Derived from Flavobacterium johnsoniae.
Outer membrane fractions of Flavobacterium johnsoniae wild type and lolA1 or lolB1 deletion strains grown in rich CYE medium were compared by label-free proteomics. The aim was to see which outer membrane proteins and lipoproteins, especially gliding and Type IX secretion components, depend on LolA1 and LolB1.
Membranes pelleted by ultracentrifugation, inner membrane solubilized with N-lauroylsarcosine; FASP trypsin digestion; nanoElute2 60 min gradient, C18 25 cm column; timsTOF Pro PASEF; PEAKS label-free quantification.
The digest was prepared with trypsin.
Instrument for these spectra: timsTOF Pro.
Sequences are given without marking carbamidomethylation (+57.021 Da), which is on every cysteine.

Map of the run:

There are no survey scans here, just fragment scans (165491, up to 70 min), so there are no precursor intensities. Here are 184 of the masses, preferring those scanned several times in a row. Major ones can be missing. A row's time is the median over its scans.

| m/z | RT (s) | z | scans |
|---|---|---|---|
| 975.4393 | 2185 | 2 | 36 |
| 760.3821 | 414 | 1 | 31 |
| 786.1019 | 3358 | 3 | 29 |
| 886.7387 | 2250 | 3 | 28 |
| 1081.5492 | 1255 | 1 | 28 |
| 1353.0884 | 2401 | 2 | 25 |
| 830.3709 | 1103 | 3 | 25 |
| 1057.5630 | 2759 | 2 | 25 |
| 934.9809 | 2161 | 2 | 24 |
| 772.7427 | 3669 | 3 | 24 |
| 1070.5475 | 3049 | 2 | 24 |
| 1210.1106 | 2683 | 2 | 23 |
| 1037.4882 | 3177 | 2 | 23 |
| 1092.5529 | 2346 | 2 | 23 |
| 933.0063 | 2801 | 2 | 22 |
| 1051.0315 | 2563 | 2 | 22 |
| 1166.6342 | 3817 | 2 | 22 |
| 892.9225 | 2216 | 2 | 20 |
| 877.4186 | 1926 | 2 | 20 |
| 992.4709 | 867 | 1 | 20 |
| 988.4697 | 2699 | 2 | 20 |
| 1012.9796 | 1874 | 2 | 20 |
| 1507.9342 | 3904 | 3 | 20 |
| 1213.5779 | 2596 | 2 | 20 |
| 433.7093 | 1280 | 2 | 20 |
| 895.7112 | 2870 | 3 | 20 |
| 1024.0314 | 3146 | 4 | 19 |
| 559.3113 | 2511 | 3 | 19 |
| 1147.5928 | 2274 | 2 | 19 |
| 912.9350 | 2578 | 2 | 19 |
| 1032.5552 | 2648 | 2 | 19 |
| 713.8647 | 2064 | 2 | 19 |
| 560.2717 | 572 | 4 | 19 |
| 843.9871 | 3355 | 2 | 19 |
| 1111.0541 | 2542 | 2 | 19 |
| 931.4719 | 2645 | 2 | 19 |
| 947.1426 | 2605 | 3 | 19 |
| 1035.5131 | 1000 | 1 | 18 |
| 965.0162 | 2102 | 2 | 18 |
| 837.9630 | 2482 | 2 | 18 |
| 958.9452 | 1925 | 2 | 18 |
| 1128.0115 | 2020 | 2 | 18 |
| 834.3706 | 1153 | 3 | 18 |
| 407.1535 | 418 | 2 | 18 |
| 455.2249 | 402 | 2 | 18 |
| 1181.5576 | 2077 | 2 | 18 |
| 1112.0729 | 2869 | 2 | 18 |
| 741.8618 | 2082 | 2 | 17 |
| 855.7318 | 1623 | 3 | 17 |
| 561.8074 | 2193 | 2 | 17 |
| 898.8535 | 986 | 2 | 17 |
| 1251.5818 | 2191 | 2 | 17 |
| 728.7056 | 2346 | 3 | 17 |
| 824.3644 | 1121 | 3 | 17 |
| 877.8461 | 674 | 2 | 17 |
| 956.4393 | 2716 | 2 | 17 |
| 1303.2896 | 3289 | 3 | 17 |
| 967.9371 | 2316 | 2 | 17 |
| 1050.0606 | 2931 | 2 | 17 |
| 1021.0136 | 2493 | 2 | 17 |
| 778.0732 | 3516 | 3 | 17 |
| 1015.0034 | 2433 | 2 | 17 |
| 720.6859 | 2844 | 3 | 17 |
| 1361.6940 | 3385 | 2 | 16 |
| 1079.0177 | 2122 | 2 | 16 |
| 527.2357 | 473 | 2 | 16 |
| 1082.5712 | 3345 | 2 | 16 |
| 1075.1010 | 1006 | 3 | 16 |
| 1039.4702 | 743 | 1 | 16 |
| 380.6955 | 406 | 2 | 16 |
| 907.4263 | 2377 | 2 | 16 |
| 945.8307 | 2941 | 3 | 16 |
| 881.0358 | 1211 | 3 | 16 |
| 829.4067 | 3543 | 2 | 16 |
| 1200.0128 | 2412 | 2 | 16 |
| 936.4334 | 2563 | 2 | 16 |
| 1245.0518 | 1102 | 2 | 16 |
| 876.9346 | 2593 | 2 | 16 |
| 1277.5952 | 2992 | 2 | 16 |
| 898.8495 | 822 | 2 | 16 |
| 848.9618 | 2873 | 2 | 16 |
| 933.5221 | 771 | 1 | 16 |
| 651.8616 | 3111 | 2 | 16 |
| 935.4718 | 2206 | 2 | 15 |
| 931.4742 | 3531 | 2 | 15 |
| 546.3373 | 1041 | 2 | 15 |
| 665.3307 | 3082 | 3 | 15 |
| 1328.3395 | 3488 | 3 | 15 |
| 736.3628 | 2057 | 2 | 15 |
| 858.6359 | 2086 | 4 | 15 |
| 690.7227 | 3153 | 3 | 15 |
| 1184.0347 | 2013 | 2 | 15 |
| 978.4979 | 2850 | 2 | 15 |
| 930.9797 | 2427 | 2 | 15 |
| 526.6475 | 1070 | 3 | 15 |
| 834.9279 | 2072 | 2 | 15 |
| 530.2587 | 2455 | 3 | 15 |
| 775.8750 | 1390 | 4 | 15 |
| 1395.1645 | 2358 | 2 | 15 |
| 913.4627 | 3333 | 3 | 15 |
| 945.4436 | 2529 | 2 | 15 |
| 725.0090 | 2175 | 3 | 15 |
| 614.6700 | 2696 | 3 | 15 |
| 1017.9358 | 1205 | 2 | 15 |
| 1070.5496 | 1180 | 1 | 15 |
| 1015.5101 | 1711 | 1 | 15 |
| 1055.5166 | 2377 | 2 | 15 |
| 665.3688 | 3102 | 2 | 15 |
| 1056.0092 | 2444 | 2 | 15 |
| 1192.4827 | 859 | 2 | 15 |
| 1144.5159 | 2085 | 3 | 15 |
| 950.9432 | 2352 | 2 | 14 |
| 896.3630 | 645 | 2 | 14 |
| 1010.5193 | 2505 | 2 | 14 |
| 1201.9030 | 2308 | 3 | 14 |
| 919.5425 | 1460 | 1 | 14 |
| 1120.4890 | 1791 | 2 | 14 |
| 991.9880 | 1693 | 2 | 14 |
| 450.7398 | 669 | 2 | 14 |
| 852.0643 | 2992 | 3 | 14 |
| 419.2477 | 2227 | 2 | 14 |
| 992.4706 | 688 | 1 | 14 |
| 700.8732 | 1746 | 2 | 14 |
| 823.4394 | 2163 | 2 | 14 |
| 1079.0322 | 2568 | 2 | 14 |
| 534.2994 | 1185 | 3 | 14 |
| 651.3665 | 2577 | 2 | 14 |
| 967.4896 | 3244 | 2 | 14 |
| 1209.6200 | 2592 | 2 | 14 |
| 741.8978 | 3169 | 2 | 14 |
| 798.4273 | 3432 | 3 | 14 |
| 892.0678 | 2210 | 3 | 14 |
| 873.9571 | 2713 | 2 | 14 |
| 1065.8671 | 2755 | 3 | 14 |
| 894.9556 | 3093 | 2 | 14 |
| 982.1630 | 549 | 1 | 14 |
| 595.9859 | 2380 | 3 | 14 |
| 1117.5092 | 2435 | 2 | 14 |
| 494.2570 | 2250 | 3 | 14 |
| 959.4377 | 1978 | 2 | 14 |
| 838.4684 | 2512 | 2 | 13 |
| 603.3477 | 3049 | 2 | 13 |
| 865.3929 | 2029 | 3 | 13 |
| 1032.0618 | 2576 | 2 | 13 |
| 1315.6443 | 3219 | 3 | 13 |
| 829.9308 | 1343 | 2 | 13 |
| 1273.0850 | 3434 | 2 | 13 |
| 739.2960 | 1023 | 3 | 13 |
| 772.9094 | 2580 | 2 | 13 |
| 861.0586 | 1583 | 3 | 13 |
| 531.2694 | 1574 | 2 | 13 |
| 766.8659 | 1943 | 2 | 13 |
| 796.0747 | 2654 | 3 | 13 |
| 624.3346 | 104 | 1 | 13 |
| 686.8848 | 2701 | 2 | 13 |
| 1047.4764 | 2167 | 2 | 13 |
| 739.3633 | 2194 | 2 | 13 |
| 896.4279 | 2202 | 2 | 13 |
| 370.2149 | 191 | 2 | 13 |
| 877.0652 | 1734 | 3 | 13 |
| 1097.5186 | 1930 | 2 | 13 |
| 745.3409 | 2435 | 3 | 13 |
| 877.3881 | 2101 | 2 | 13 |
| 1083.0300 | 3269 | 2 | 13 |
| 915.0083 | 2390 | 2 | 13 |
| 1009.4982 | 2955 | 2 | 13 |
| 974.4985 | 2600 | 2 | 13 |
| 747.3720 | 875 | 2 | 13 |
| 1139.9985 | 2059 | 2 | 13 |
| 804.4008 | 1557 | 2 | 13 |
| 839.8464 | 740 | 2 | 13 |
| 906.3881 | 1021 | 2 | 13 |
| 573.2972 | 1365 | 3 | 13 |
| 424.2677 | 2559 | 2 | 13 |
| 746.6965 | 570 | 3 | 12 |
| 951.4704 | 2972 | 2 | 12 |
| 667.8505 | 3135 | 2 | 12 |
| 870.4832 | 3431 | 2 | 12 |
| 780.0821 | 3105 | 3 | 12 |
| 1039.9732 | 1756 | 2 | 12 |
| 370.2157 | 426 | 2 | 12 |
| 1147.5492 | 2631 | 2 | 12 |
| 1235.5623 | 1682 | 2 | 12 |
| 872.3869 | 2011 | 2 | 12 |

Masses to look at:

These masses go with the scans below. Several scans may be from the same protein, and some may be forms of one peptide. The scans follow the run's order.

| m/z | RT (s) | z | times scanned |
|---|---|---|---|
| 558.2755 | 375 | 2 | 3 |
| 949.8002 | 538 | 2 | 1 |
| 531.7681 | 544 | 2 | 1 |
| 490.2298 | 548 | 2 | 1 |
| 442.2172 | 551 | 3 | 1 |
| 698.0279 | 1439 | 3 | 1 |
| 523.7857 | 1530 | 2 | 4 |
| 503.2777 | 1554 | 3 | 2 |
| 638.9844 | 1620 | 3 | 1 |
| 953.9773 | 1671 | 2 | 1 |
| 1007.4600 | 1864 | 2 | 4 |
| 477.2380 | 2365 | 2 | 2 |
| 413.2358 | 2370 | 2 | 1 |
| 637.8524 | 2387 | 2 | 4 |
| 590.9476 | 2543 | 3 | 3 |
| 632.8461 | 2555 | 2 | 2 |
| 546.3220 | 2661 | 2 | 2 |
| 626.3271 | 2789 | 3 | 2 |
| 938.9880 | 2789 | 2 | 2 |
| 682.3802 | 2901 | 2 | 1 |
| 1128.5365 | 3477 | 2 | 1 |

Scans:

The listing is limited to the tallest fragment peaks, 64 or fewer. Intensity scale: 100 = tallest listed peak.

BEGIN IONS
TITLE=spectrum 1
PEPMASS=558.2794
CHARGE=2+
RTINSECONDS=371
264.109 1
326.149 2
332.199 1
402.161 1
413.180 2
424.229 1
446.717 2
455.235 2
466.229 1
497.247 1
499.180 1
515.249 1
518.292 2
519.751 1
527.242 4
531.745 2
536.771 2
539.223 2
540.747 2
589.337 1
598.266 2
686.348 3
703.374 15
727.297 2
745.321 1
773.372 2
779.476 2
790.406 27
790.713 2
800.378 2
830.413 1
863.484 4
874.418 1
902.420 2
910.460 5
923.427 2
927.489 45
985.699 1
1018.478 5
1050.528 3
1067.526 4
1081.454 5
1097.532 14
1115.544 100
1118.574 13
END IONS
Leading candidate: STHSNAELTR [very strong]
Source protein: 3-oxoacyl-[acyl-carrier-protein] synthase-3 (SAMN05444388_101847, A0A1M6PZH4)
Interpreted peaks:
| m/z | ion |
|---|---|
| 1115.544 | prec+ |
| 790.406 | y7+ |
| 703.374 | y6+ |
| 686.348 | y6-NH3+ |
| 413.180 | b4+ |
| 923.427 | b9-H2O+ |
| 598.266 | b6+ |
| 518.292 | y4+ |
| 455.235 | y8-H2O++ |
| 326.149 | b3+ |
| 727.297 | b7+ |
| 773.372 | y7-NH3+ |
| 264.109 | b5++ |
| 402.161 | int(SNAE) |
| 589.337 | y5+ |

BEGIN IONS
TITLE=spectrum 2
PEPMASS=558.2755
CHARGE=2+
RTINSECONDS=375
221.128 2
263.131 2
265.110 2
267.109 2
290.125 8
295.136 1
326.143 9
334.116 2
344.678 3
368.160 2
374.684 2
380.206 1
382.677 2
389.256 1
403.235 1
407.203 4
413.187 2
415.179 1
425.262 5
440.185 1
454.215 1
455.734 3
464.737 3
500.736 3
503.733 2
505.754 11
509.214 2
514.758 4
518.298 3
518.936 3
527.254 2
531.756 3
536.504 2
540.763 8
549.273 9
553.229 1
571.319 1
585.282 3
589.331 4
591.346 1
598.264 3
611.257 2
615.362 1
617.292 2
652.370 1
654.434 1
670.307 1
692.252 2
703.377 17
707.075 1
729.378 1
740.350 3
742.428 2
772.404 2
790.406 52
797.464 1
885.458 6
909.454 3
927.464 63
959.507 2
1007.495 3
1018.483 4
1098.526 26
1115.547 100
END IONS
Same precursor as scan 1 and at about the same time. Recurring here: that scan's b3+, b6+, y4+, y5+, y6+ and y7+.
Leading candidate: STHSNAELTR [very strong]
Source protein: 3-oxoacyl-[acyl-carrier-protein] synthase-3 (SAMN05444388_101847, A0A1M6PZH4)
Interpreted peaks:
| m/z | ion |
|---|---|
| 1115.547 | prec+ |
| 927.464 | y8+ |
| 790.406 | y7+ |
| 703.377 | y6+ |
| 505.754 | y9-H2O++ |
| 326.143 | b3+ |
| 549.273 | prec-H2O++ |
| 589.331 | y5+ |
| 514.758 | y9++ |
| 598.264 | b6+ |
| 518.298 | y4+ |
| 909.454 | y8-H2O+ |
| 509.214 | b5-H2O+ |
| 772.404 | y7-H2O+ |
| 571.319 | y5-H2O+ |
| 389.256 | y3+ |

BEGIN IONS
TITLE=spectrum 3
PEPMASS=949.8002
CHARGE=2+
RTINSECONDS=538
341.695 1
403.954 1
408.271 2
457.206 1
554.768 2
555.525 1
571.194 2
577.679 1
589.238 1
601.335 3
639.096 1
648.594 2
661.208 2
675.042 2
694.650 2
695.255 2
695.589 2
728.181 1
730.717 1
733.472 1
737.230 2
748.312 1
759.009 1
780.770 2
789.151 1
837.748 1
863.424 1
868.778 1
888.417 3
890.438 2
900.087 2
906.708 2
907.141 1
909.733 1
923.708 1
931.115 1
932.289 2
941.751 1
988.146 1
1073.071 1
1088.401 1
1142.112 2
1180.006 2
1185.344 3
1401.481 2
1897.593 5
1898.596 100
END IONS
Leading candidate: unknown

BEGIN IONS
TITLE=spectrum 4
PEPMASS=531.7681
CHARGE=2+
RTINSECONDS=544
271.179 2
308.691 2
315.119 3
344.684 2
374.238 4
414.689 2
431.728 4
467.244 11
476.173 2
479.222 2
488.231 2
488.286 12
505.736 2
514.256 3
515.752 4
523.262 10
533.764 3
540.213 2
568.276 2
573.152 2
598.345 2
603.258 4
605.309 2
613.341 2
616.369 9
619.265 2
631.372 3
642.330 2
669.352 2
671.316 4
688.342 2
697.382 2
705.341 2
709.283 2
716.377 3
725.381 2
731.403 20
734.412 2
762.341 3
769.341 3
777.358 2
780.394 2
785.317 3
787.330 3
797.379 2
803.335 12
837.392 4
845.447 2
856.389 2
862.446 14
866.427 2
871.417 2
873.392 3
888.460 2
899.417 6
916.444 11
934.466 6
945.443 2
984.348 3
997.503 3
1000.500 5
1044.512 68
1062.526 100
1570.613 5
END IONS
Leading candidate: EAMDKNNIK [very strong]
Source protein: 3-oxoacyl-[acyl-carrier-protein] synthase-3 (SAMN05444388_101847, A0A1M6PZH4)
Interpreted peaks:
| m/z | ion |
|---|---|
| 1062.526 | prec+ |
| 731.403 | y6+ |
| 862.446 | y7+ |
| 803.335 | b7+ |
| 488.286 | y4+ |
| 467.244 | y8++ |
| 916.444 | y8-NH3+ |
| 523.262 | prec-NH3++ |
| 616.369 | y5+ |
| 431.728 | y7++ |
| 374.238 | y3+ |
| 785.317 | b7-H2O+ |
| 308.691 | y5++ |

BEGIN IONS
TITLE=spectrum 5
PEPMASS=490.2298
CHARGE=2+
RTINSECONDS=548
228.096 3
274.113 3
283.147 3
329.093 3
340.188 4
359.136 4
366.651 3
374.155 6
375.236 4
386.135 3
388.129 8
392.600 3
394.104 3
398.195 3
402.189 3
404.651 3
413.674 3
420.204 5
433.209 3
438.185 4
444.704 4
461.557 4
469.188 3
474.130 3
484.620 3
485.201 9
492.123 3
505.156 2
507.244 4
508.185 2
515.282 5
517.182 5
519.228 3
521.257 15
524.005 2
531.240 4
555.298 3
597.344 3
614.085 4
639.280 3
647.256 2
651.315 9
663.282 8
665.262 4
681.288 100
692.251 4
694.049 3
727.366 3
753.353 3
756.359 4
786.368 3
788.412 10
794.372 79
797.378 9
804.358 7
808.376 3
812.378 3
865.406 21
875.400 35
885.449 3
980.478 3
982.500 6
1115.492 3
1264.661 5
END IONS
Leading candidate: NAICTGSEK [very strong]
Source protein: 3-oxoacyl-[acyl-carrier-protein] synthase-3 (SAMN05444388_101847, A0A1M6PZH4)
Interpreted peaks:
| m/z | ion |
|---|---|
| 681.288 | y6+ |
| 794.372 | y7+ |
| 865.406 | y8+ |
| 521.257 | y5+ |
| 663.282 | y6-H2O+ |
| 433.209 | y8++ |

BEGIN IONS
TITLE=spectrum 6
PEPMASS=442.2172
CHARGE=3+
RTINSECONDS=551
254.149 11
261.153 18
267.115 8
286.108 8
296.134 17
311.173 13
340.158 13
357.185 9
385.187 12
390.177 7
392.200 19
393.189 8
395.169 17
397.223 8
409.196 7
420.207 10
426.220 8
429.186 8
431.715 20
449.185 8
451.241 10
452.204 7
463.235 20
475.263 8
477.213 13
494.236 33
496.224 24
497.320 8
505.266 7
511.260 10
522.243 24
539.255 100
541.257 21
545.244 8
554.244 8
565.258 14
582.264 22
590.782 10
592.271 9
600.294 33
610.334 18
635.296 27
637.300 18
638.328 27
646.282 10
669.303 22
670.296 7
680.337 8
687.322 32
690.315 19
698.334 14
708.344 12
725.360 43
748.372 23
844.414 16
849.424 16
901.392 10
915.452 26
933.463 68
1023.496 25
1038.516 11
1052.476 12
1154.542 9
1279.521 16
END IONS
Leading candidate: unidentified

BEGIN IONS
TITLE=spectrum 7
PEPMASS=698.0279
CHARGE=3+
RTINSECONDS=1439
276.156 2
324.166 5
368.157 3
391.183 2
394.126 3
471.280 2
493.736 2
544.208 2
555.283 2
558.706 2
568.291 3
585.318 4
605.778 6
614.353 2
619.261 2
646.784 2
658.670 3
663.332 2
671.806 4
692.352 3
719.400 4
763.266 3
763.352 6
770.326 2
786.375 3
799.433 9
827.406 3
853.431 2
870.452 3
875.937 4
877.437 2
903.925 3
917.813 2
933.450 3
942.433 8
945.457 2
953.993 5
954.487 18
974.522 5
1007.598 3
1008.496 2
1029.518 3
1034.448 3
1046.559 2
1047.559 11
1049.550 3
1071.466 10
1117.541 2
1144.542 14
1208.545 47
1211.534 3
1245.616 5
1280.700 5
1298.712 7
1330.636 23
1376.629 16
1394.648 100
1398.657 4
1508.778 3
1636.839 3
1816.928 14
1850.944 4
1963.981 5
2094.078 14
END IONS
Leading candidate: GKGVNESNFLAQQSLKDEK [strong]
Source protein: Alkyl hydroperoxide reductase/ Thiol specific antioxidant/ Mal allergen (Fjoh_1249, A5FKJ3)
Interpreted peaks:
| m/z | ion |
|---|---|
| 1816.928 | b17+ |
| 1245.616 | b12+ |
| 953.993 | y17++ |
| 875.937 | y15++ |
| 719.400 | y6+ |
| 933.450 | b9+ |
| 1636.839 | y14+ |
| 692.352 | prec-NH3+++ |
| 1029.518 | b10-NH3+ |
| 786.375 | b8+ |
| 391.183 | y3+ |
| 614.353 | y5-H2O+ |
| 276.156 | y2+ |
| 945.457 | y17-NH3++ |
| 1046.559 | y9+ |

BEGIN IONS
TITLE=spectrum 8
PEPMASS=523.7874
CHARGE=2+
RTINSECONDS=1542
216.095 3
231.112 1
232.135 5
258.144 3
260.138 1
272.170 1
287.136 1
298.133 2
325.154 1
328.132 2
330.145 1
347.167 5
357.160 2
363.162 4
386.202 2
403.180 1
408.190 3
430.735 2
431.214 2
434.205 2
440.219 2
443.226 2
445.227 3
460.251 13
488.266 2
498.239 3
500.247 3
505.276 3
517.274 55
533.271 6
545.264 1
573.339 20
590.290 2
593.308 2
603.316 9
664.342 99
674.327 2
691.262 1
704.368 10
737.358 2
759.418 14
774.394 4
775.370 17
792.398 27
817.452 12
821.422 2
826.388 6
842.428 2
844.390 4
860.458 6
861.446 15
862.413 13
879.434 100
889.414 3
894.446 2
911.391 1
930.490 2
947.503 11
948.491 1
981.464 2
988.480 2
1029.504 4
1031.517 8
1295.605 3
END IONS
Leading candidate: VSTWLNAQK [strong]
Source protein: 3-oxoacyl-[acyl-carrier-protein] synthase-3 (SAMN05444388_101847, A0A1M6PZH4)
Interpreted peaks:
| m/z | ion |
|---|---|
| 573.339 | y5+ |
| 759.418 | y6+ |
| 460.251 | y4+ |
| 947.503 | y8+ |
| 860.458 | y7+ |
| 258.144 | y2-NH3+ |
| 443.226 | y4-NH3+ |
| 430.735 | y7++ |
Looks chimeric with: TEITPEMVK [z=2] - b4+ 445.227, y5+ 603.316, y6+ 704.368, y7+ 817.452

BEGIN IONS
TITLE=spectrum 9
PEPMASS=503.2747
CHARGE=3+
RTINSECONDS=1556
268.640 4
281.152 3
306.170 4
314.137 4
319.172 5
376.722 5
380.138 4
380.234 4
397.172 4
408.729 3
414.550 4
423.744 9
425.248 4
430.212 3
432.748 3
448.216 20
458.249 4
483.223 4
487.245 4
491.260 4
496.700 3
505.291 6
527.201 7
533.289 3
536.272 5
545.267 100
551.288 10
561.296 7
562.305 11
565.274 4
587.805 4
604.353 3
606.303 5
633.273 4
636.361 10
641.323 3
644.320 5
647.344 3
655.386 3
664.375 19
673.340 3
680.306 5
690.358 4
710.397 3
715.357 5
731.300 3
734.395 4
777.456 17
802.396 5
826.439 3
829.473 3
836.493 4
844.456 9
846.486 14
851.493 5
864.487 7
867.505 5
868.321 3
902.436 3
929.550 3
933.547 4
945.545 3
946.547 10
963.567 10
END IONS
Leading candidate: KGDHILLSVPESGR [strong]
Source protein: 3-oxoacyl-[acyl-carrier-protein] synthase-3 (SAMN05444388_101847, A0A1M6PZH4)
Interpreted peaks:
| m/z | ion |
|---|---|
| 545.267 | y5+ |
| 448.216 | y4+ |
| 664.375 | b6+ |
| 777.456 | b7+ |
| 846.486 | b8-H2O+ |
| 963.567 | b9+ |
| 946.547 | b9-NH3+ |
| 551.288 | b5+ |
| 423.744 | b8-H2O++ |
| 844.456 | y8+ |
| 864.487 | b8+ |
| 319.172 | y3+ |
| 836.493 | a8+ |
| 380.234 | b7-H2O++ |
| 690.358 | y13++ |
| 533.289 | b5-H2O+ |
| 647.344 | b6-NH3+ |
| 432.748 | b8++ |
| 945.545 | b9-H2O+ |
| 430.212 | y4-H2O+ |
| 826.439 | y8-H2O+ |
| 604.353 | y11++ |

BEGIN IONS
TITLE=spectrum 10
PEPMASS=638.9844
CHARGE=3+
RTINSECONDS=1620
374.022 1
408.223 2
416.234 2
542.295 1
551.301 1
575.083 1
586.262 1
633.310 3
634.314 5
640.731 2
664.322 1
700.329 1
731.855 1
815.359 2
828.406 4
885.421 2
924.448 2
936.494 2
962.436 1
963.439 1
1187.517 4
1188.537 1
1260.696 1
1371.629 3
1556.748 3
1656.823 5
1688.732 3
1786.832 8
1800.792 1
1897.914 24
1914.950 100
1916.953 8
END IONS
Leading candidate: KMVGKPSPQFDYENFK [very strong]
Source protein: Alkyl hydroperoxide reductase/ Thiol specific antioxidant/ Mal allergen (Fjoh_1249, A5FKJ3)
Interpreted peaks:
| m/z | ion |
|---|---|
| 1914.950 | prec+ |
| 1786.832 | y15+ |
| 1187.517 | y9+ |
| 828.406 | y14++ |
| 1556.748 | y13+ |
| 1371.629 | y11+ |
| 633.310 | prec-NH3+++ |
| 936.494 | b9-NH3+ |
| 885.421 | y15-NH3++ |
| 815.359 | y6+ |
| 416.234 | b4+ |
| 408.223 | y3+ |
| 963.439 | y7+ M+1 |
| 542.295 | b10-NH3++ |
| 962.436 | y7+ |
| 700.329 | y5+ |

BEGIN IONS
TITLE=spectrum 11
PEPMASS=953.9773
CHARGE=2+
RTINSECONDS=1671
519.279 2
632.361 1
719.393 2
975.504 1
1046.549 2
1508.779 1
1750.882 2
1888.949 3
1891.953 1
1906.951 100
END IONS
Leading candidate: GVNESNFLAQQSLKDEK [strong]
Source protein: Alkyl hydroperoxide reductase/ Thiol specific antioxidant/ Mal allergen (Fjoh_1249, A5FKJ3)
Interpreted peaks:
| m/z | ion |
|---|---|
| 1906.951 | prec+ |
| 719.393 | y6+ |
| 1046.549 | y9+ |
| 1750.882 | y15+ |
| 519.279 | y4+ |
| 632.361 | y5+ |
| 975.504 | y8+ |

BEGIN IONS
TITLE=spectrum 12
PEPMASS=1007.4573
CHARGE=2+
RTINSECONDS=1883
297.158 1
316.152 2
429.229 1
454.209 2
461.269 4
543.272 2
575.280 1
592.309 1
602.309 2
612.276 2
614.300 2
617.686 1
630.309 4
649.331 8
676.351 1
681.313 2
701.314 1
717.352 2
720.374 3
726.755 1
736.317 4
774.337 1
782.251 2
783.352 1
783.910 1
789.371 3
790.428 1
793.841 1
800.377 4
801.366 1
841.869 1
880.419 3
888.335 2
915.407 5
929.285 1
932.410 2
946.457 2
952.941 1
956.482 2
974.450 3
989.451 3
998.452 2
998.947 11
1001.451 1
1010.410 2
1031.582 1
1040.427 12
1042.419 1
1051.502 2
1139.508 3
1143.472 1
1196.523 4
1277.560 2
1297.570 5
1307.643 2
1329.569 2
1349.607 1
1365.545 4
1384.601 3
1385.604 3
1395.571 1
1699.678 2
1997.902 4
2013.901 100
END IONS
Leading candidate: SVELNSSTGVCCAGMNSLK [very strong]
Source protein: 3-oxoacyl-[acyl-carrier-protein] synthase-3 (SAMN05444388_101847, A0A1M6PZH4)
Interpreted peaks:
| m/z | ion |
|---|---|
| 2013.901 | prec+ |
| 1040.427 | y9+ |
| 998.947 | prec-NH3++ |
| 649.331 | y6+ |
| 1297.570 | y12+ |
| 736.317 | y14++ |
| 461.269 | y4+ |
| 630.309 | b6+ |
| 800.377 | b8-H2O+ |
| 1196.523 | y11+ |
| 880.419 | y8+ |
| 1385.604 | y13+ M+1 |
| 1139.508 | y10+ |
| 720.374 | y7+ |
| 1384.601 | y13+ |
| 717.352 | b7+ |
| 543.272 | b5+ |
| 998.452 | prec-H2O++ |
| 316.152 | b3+ |
| 956.482 | b10-H2O+ |
| 429.229 | b4+ |
| 592.309 | y5+ |
| 801.366 | b8-NH3+ |
| 575.280 | y5-NH3+ |

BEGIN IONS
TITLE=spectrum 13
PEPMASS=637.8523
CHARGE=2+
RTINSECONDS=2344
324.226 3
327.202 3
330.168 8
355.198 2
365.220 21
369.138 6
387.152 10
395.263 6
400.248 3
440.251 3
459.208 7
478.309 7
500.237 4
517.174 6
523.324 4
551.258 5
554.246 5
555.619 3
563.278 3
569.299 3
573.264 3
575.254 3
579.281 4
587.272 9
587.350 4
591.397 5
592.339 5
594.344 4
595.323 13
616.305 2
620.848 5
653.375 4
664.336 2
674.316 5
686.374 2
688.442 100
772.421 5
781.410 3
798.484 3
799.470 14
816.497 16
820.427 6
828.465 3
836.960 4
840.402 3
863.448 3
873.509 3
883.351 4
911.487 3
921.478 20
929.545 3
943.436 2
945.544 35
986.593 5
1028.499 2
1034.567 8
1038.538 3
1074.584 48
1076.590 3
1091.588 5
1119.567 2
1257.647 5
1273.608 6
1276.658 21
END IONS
Leading candidate: SLEEQPIIAFK [very strong]
Source protein: 3-oxoacyl-[acyl-carrier-protein] synthase-3 (SAMN05444388_101847, A0A1M6PZH4)
Interpreted peaks:
| m/z | ion |
|---|---|
| 688.442 | y6+ |
| 1074.584 | y9+ |
| 945.544 | y8+ |
| 365.220 | y3+ |
| 816.497 | y7+ |
| 799.470 | y7-NH3+ |
| 387.152 | int(EEQ) |
| 587.272 | b5+ |
| 330.168 | b3+ |
| 478.309 | y4+ |
| 459.208 | b4+ |
| 591.397 | y5+ |
| 500.237 | int(LEEQ) |
| 594.344 | y10++ |
Looks chimeric with: SPGLTFYYVTK [z=2] - b4+ 355.198, y6+ 820.427, y7+ 921.478, y8+ 1034.567, y9+ 1091.588

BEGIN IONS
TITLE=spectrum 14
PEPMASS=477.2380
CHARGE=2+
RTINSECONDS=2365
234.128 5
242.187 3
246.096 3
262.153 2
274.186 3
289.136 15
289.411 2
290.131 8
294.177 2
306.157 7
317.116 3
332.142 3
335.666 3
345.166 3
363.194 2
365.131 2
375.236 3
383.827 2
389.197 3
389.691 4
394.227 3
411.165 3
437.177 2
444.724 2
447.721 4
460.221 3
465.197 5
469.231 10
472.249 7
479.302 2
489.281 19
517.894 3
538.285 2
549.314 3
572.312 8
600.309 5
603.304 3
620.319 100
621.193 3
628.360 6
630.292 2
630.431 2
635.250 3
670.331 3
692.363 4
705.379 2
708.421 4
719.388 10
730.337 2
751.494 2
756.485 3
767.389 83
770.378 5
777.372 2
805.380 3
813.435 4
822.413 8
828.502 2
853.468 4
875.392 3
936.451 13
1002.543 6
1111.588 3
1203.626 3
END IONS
Leading candidate: WFMNLSR [very strong]
Source protein: 3-oxoacyl-[acyl-carrier-protein] synthase-3 (SAMN05444388_101847, A0A1M6PZH4)
Interpreted peaks:
| m/z | ion |
|---|---|
| 620.319 | y5+ |
| 767.389 | y6+ |
| 489.281 | y4+ |
| 472.249 | y4-NH3+ |
| 465.197 | b3+ |
| 375.236 | y3+ |
| 262.153 | y2+ |

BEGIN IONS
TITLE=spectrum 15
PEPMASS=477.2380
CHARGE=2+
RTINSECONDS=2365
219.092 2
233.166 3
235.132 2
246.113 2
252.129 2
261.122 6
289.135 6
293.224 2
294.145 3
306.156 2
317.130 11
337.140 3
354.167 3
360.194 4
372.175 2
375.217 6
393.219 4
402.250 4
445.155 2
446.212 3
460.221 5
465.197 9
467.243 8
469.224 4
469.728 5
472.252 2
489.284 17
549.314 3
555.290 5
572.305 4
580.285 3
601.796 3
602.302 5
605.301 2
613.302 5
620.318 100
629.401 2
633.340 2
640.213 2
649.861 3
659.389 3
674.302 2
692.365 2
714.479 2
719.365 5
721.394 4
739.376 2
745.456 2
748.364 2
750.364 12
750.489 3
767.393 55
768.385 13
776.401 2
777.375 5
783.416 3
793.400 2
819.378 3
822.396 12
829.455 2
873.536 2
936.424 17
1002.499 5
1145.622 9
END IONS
Same precursor as scan 14 and at about the same time. The peaks in common include that scan's b3+, y4+, y5+ and y6+.
Leading candidate: WFMNLSR [moderate]
Source protein: 3-oxoacyl-[acyl-carrier-protein] synthase-3 (SAMN05444388_101847, A0A1M6PZH4), if the peptide is right
Interpreted peaks:
| m/z | ion |
|---|---|
| 620.318 | y5+ |
| 767.393 | y6+ |
| 489.284 | y4+ |
| 750.364 | y6-NH3+ |
| 465.197 | b3+ |
| 602.302 | y5-H2O+ |
| 306.156 | a2+ |
| 472.252 | y4-NH3+ |
| 674.302 | b5-H2O+ |

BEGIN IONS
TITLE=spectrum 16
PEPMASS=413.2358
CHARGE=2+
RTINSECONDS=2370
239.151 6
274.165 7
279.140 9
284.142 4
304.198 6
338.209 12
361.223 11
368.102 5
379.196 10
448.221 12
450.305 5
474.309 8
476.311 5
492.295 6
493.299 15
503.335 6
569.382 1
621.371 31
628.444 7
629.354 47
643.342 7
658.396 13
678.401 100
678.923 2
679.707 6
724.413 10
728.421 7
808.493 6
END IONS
Leading candidate: FGFLSVR [very strong]
Source protein: 3-oxoacyl-[acyl-carrier-protein] synthase-3 (SAMN05444388_101847, A0A1M6PZH4)
Interpreted peaks:
| m/z | ion |
|---|---|
| 678.401 | y6+ |
| 621.371 | y5+ |
| 361.223 | y3+ |
| 474.309 | y4+ |

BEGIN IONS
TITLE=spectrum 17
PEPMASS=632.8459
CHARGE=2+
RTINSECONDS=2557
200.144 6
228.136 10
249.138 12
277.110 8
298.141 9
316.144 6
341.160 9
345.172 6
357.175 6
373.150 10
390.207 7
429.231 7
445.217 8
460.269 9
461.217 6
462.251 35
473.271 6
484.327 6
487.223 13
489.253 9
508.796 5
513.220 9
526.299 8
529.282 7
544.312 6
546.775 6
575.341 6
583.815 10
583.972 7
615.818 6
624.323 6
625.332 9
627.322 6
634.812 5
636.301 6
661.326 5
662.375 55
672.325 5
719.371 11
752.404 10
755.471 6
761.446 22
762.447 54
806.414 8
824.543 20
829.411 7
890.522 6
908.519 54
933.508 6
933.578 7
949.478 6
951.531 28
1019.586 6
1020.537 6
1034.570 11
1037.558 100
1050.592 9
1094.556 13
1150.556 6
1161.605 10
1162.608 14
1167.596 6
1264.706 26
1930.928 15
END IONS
Leading candidate: NIEFVSISIDK [very strong]
Source protein: Alkyl hydroperoxide reductase/ Thiol specific antioxidant/ Mal allergen (Fjoh_1249, A5FKJ3)
Interpreted peaks:
| m/z | ion |
|---|---|
| 1037.558 | y9+ |
| 662.375 | y6+ |
| 908.519 | y8+ |
| 462.251 | y4+ |
| 761.446 | y7+ |
| 487.223 | b4-NH3+ |
| 228.136 | b2+ |
| 390.207 | int(IEF) |
| 1020.537 | y9-NH3+ |
| 575.341 | y5+ |
| 357.175 | b3+ |
| 200.144 | a2+ |
| 624.323 | prec-NH3++ |

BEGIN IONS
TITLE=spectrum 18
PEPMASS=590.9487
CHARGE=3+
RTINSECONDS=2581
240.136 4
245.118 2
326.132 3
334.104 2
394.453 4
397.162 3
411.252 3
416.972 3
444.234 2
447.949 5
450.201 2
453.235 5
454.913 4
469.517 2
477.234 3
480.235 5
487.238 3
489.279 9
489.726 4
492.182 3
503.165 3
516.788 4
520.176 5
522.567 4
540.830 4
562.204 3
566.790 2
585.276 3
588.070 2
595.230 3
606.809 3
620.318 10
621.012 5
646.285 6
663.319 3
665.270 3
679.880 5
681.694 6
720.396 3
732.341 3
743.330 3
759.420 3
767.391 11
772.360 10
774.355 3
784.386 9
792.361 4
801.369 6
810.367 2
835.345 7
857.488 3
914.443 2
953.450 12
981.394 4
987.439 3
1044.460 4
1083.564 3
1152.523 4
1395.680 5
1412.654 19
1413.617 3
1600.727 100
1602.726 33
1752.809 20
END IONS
Against scan 14, this peptide measures about 817.36 Da heavier. Recurring here: scan 14's y4+, y5+ and y6+.
Leading candidate: GIGMSDEKWFMNLSR [very strong]
Source protein: 3-oxoacyl-[acyl-carrier-protein] synthase-3 (SAMN05444388_101847, A0A1M6PZH4)
Interpreted peaks:
| m/z | ion |
|---|---|
| 1600.727 | y13+ |
| 1412.654 | y11+ |
| 953.450 | y7+ |
| 767.391 | y6+ |
| 772.360 | y12++ |
| 620.318 | y5+ |
| 489.279 | y4+ |
| 792.361 | y13-NH3++ |
| 477.234 | y7++ |
| 585.276 | prec-NH3+++ |
| 663.319 | y10++ |
| 987.439 | b9-NH3+ |
| 334.104 | int(MSD) |

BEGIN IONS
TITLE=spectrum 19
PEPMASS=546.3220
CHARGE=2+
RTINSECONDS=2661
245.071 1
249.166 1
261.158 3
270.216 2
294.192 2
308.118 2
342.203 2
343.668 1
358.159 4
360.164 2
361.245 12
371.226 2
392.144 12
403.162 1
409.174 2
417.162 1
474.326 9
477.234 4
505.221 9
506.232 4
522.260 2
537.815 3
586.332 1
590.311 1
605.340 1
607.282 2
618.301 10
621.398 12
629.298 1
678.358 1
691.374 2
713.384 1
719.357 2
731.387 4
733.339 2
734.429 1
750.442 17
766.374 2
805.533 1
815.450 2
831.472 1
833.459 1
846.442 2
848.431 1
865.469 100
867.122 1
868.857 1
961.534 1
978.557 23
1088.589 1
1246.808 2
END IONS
Leading candidate: LLDEFILTK [very strong]
Source protein: 3-oxoacyl-[acyl-carrier-protein] synthase-3 (SAMN05444388_101847, A0A1M6PZH4)
Interpreted peaks:
| m/z | ion |
|---|---|
| 865.469 | y7+ |
| 978.557 | y8+ |
| 750.442 | y6+ |
| 621.398 | y5+ |
| 361.245 | y3+ |
| 392.144 | int(DEF) |
| 474.326 | y4+ |
| 358.159 | int(LDE) |
| 537.815 | prec-NH3++ |
| 261.158 | int(FI) |
| 342.203 | b3+ |
| 961.534 | y8-NH3+ |
| 713.384 | b6-H2O+ |

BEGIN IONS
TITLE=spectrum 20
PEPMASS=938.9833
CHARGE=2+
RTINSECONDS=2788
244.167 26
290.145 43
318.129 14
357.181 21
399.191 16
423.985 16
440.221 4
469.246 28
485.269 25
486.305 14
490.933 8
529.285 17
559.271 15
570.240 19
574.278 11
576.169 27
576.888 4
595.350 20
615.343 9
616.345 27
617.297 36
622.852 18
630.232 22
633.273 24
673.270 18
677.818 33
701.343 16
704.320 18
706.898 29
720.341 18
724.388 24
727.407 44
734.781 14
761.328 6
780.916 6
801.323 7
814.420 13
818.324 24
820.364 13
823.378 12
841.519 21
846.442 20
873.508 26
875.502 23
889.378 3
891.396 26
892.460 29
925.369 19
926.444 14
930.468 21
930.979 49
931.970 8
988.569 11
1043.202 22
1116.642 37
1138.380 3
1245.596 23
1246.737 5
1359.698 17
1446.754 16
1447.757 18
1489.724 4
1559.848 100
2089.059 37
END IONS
Leading candidate: WMLSDGAGAFLLENKPK [very strong]
Source protein: 3-oxoacyl-[acyl-carrier-protein] synthase-3 (SAMN05444388_101847, A0A1M6PZH4)
Interpreted peaks:
| m/z | ion |
|---|---|
| 1559.848 | y15+ |
| 1116.642 | y10+ |
| 244.167 | y2+ |
| 485.269 | int(LENK) |
| 633.273 | b5+ |
| 930.468 | prec-NH3++ |
| 841.519 | y7+ |
| 622.852 | y12++ |
| 1447.757 | y14+ M+1 |
| 1446.754 | y14+ |
| 318.129 | b2+ |
| 486.305 | y4+ |
| 988.569 | y8+ |
| 615.343 | y5+ |
| 761.328 | b7+ |
| 889.378 | b9+ |

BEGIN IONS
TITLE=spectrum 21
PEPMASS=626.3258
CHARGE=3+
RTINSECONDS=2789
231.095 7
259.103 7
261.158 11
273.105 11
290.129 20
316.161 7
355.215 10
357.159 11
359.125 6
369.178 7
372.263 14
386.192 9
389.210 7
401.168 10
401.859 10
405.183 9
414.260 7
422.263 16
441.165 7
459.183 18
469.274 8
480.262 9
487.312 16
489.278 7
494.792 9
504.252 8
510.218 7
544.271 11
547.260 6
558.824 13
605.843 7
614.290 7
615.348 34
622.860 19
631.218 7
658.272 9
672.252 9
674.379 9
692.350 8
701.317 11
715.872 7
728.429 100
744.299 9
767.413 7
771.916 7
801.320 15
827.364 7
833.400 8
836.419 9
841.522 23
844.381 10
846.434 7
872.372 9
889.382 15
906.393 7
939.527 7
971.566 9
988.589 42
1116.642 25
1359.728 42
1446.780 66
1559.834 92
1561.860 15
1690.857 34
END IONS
Same neutral mass as scan 20, in a different charge state and at about the same time. The peaks in common include that scan's b9+, y5+, y7+, y8+, y10+, y12++, y14+ and y15+.
Leading candidate: WMLSDGAGAFLLENKPK [very strong]
Source protein: 3-oxoacyl-[acyl-carrier-protein] synthase-3 (SAMN05444388_101847, A0A1M6PZH4)
Interpreted peaks:
| m/z | ion |
|---|---|
| 728.429 | y6+ |
| 1559.834 | y15+ |
| 1446.780 | y14+ |
| 988.589 | y8+ |
| 1359.728 | y13+ |
| 615.348 | y5+ |
| 1690.857 | y16+ |
| 1116.642 | y10+ |
| 841.522 | y7+ |
| 290.129 | a2+ |
| 622.860 | y12++ |
| 889.382 | b9+ |
| 372.263 | y3+ |
| 558.824 | y10++ |
| 261.158 | int(FL) |
| 494.792 | y8++ |
| 971.566 | y8-NH3+ |
| 469.274 | y4-NH3+ |
| 771.916 | y15-NH3++ |

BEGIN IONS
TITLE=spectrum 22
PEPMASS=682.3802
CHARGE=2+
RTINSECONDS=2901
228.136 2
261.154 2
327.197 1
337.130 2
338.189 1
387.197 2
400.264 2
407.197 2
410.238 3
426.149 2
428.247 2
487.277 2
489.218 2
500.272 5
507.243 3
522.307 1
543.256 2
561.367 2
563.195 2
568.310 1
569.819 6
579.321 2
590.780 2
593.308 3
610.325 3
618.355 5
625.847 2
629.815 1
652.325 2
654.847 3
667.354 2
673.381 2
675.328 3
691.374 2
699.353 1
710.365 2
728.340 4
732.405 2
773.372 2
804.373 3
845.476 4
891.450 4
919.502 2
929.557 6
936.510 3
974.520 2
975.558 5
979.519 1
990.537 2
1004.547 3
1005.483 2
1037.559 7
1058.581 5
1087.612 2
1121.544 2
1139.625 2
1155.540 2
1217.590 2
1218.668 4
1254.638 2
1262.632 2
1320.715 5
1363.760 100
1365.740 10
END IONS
Leading candidate: LYLEINPIFNK [strong]
Source protein: Oxygen sensor histidine kinase NreB (SAMN05444388_102155, A0A1M5IMM5)
Interpreted peaks:
| m/z | ion |
|---|---|
| 1363.760 | prec+ |
| 618.355 | y5+ |
| 845.476 | y7+ |
| 673.381 | prec-H2O++ |
| 625.847 | y10++ |
| 1087.612 | y9+ |
| 974.520 | y8+ |
| 732.405 | y6+ |
| 261.154 | y2+ |

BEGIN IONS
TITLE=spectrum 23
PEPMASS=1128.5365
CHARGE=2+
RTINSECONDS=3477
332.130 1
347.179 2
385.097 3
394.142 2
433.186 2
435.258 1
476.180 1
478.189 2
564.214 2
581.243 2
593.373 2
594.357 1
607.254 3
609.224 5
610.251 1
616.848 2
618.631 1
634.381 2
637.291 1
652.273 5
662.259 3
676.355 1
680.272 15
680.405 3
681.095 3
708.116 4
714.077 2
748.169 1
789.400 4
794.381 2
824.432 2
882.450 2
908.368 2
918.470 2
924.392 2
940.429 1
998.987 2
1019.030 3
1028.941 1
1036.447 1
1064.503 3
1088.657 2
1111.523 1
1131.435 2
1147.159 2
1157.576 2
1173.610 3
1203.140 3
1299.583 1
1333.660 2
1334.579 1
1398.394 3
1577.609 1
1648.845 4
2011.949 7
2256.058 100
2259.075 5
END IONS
Leading candidate: GWSDYAPEQWLNESVFSIK [weak]
Source protein: 3-oxoacyl-[acyl-carrier-protein] synthase-3 (SAMN05444388_101847, A0A1M6PZH4), if the peptide is right
Interpreted peaks:
| m/z | ion |
|---|---|
| 680.272 | b6+ |
| 662.259 | b6-H2O+ |
| 680.405 | y6+ |
| 593.373 | y5+ |
| 824.432 | y14++ |

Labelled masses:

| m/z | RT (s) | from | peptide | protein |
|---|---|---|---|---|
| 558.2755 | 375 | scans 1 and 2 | STHSNAELTR | 3-oxoacyl-[acyl-carrier-protein] synthase-3 (A0A1M6PZH4) |
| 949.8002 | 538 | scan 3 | unassigned | - |
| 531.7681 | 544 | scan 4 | EAMDKNNIK | 3-oxoacyl-[acyl-carrier-protein] synthase-3 (A0A1M6PZH4) |
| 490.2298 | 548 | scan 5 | NAICTGSEK | 3-oxoacyl-[acyl-carrier-protein] synthase-3 (A0A1M6PZH4) |
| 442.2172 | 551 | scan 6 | unassigned | - |
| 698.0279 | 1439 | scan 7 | GKGVNESNFLAQQSLKDEK | Alkyl hydroperoxide reductase/ Thiol specific antioxidant/ Mal allergen (A5FKJ3) |
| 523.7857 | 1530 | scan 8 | VSTWLNAQK | 3-oxoacyl-[acyl-carrier-protein] synthase-3 (A0A1M6PZH4) |
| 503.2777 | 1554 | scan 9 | KGDHILLSVPESGR | 3-oxoacyl-[acyl-carrier-protein] synthase-3 (A0A1M6PZH4) |
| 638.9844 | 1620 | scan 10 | KMVGKPSPQFDYENFK | Alkyl hydroperoxide reductase/ Thiol specific antioxidant/ Mal allergen (A5FKJ3) |
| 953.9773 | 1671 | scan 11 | GVNESNFLAQQSLKDEK | Alkyl hydroperoxide reductase/ Thiol specific antioxidant/ Mal allergen (A5FKJ3) |
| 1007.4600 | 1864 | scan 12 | SVELNSSTGVCCAGMNSLK | 3-oxoacyl-[acyl-carrier-protein] synthase-3 (A0A1M6PZH4) |
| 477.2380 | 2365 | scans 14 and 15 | WFMNLSR | 3-oxoacyl-[acyl-carrier-protein] synthase-3 (A0A1M6PZH4) |
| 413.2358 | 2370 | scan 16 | FGFLSVR | 3-oxoacyl-[acyl-carrier-protein] synthase-3 (A0A1M6PZH4) |
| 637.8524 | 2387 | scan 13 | SLEEQPIIAFK | 3-oxoacyl-[acyl-carrier-protein] synthase-3 (A0A1M6PZH4) |
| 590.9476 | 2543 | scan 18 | GIGMSDEKWFMNLSR | 3-oxoacyl-[acyl-carrier-protein] synthase-3 (A0A1M6PZH4) |
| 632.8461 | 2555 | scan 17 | NIEFVSISIDK | Alkyl hydroperoxide reductase/ Thiol specific antioxidant/ Mal allergen (A5FKJ3) |
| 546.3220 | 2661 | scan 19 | LLDEFILTK | 3-oxoacyl-[acyl-carrier-protein] synthase-3 (A0A1M6PZH4) |
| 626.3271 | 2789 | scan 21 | WMLSDGAGAFLLENKPK | 3-oxoacyl-[acyl-carrier-protein] synthase-3 (A0A1M6PZH4) |
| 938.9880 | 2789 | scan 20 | WMLSDGAGAFLLENKPK | 3-oxoacyl-[acyl-carrier-protein] synthase-3 (A0A1M6PZH4) |
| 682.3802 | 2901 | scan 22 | LYLEINPIFNK | Oxygen sensor histidine kinase NreB (A0A1M5IMM5) |
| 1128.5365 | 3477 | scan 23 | GWSDYAPEQWLNESVFSIK (uncertain) | 3-oxoacyl-[acyl-carrier-protein] synthase-3 (A0A1M6PZH4), if the peptide is right |

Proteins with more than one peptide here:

- Scans 1, 2, 4, 5, 8, 9, 12, 13, 14, 16, 18, 19, 20 and 21: 12 peptides of 3-oxoacyl-[acyl-carrier-protein] synthase-3 (SAMN05444388_101847, A0A1M6PZH4). These scans cover residues 60-69, 114-139, 145-162, 172-182, 188-204, 264-272, 279-287, 315-329 and 353-366 of its 377 residues. Scans 15 and 23 may belong here too.
- Scans 7, 10, 11 and 17: 4 peptides of Alkyl hydroperoxide reductase/ Thiol specific antioxidant/ Mal allergen (Fjoh_1249, A5FKJ3). These scans cover residues 106-124, 188-203 and 247-257 of its 331 residues.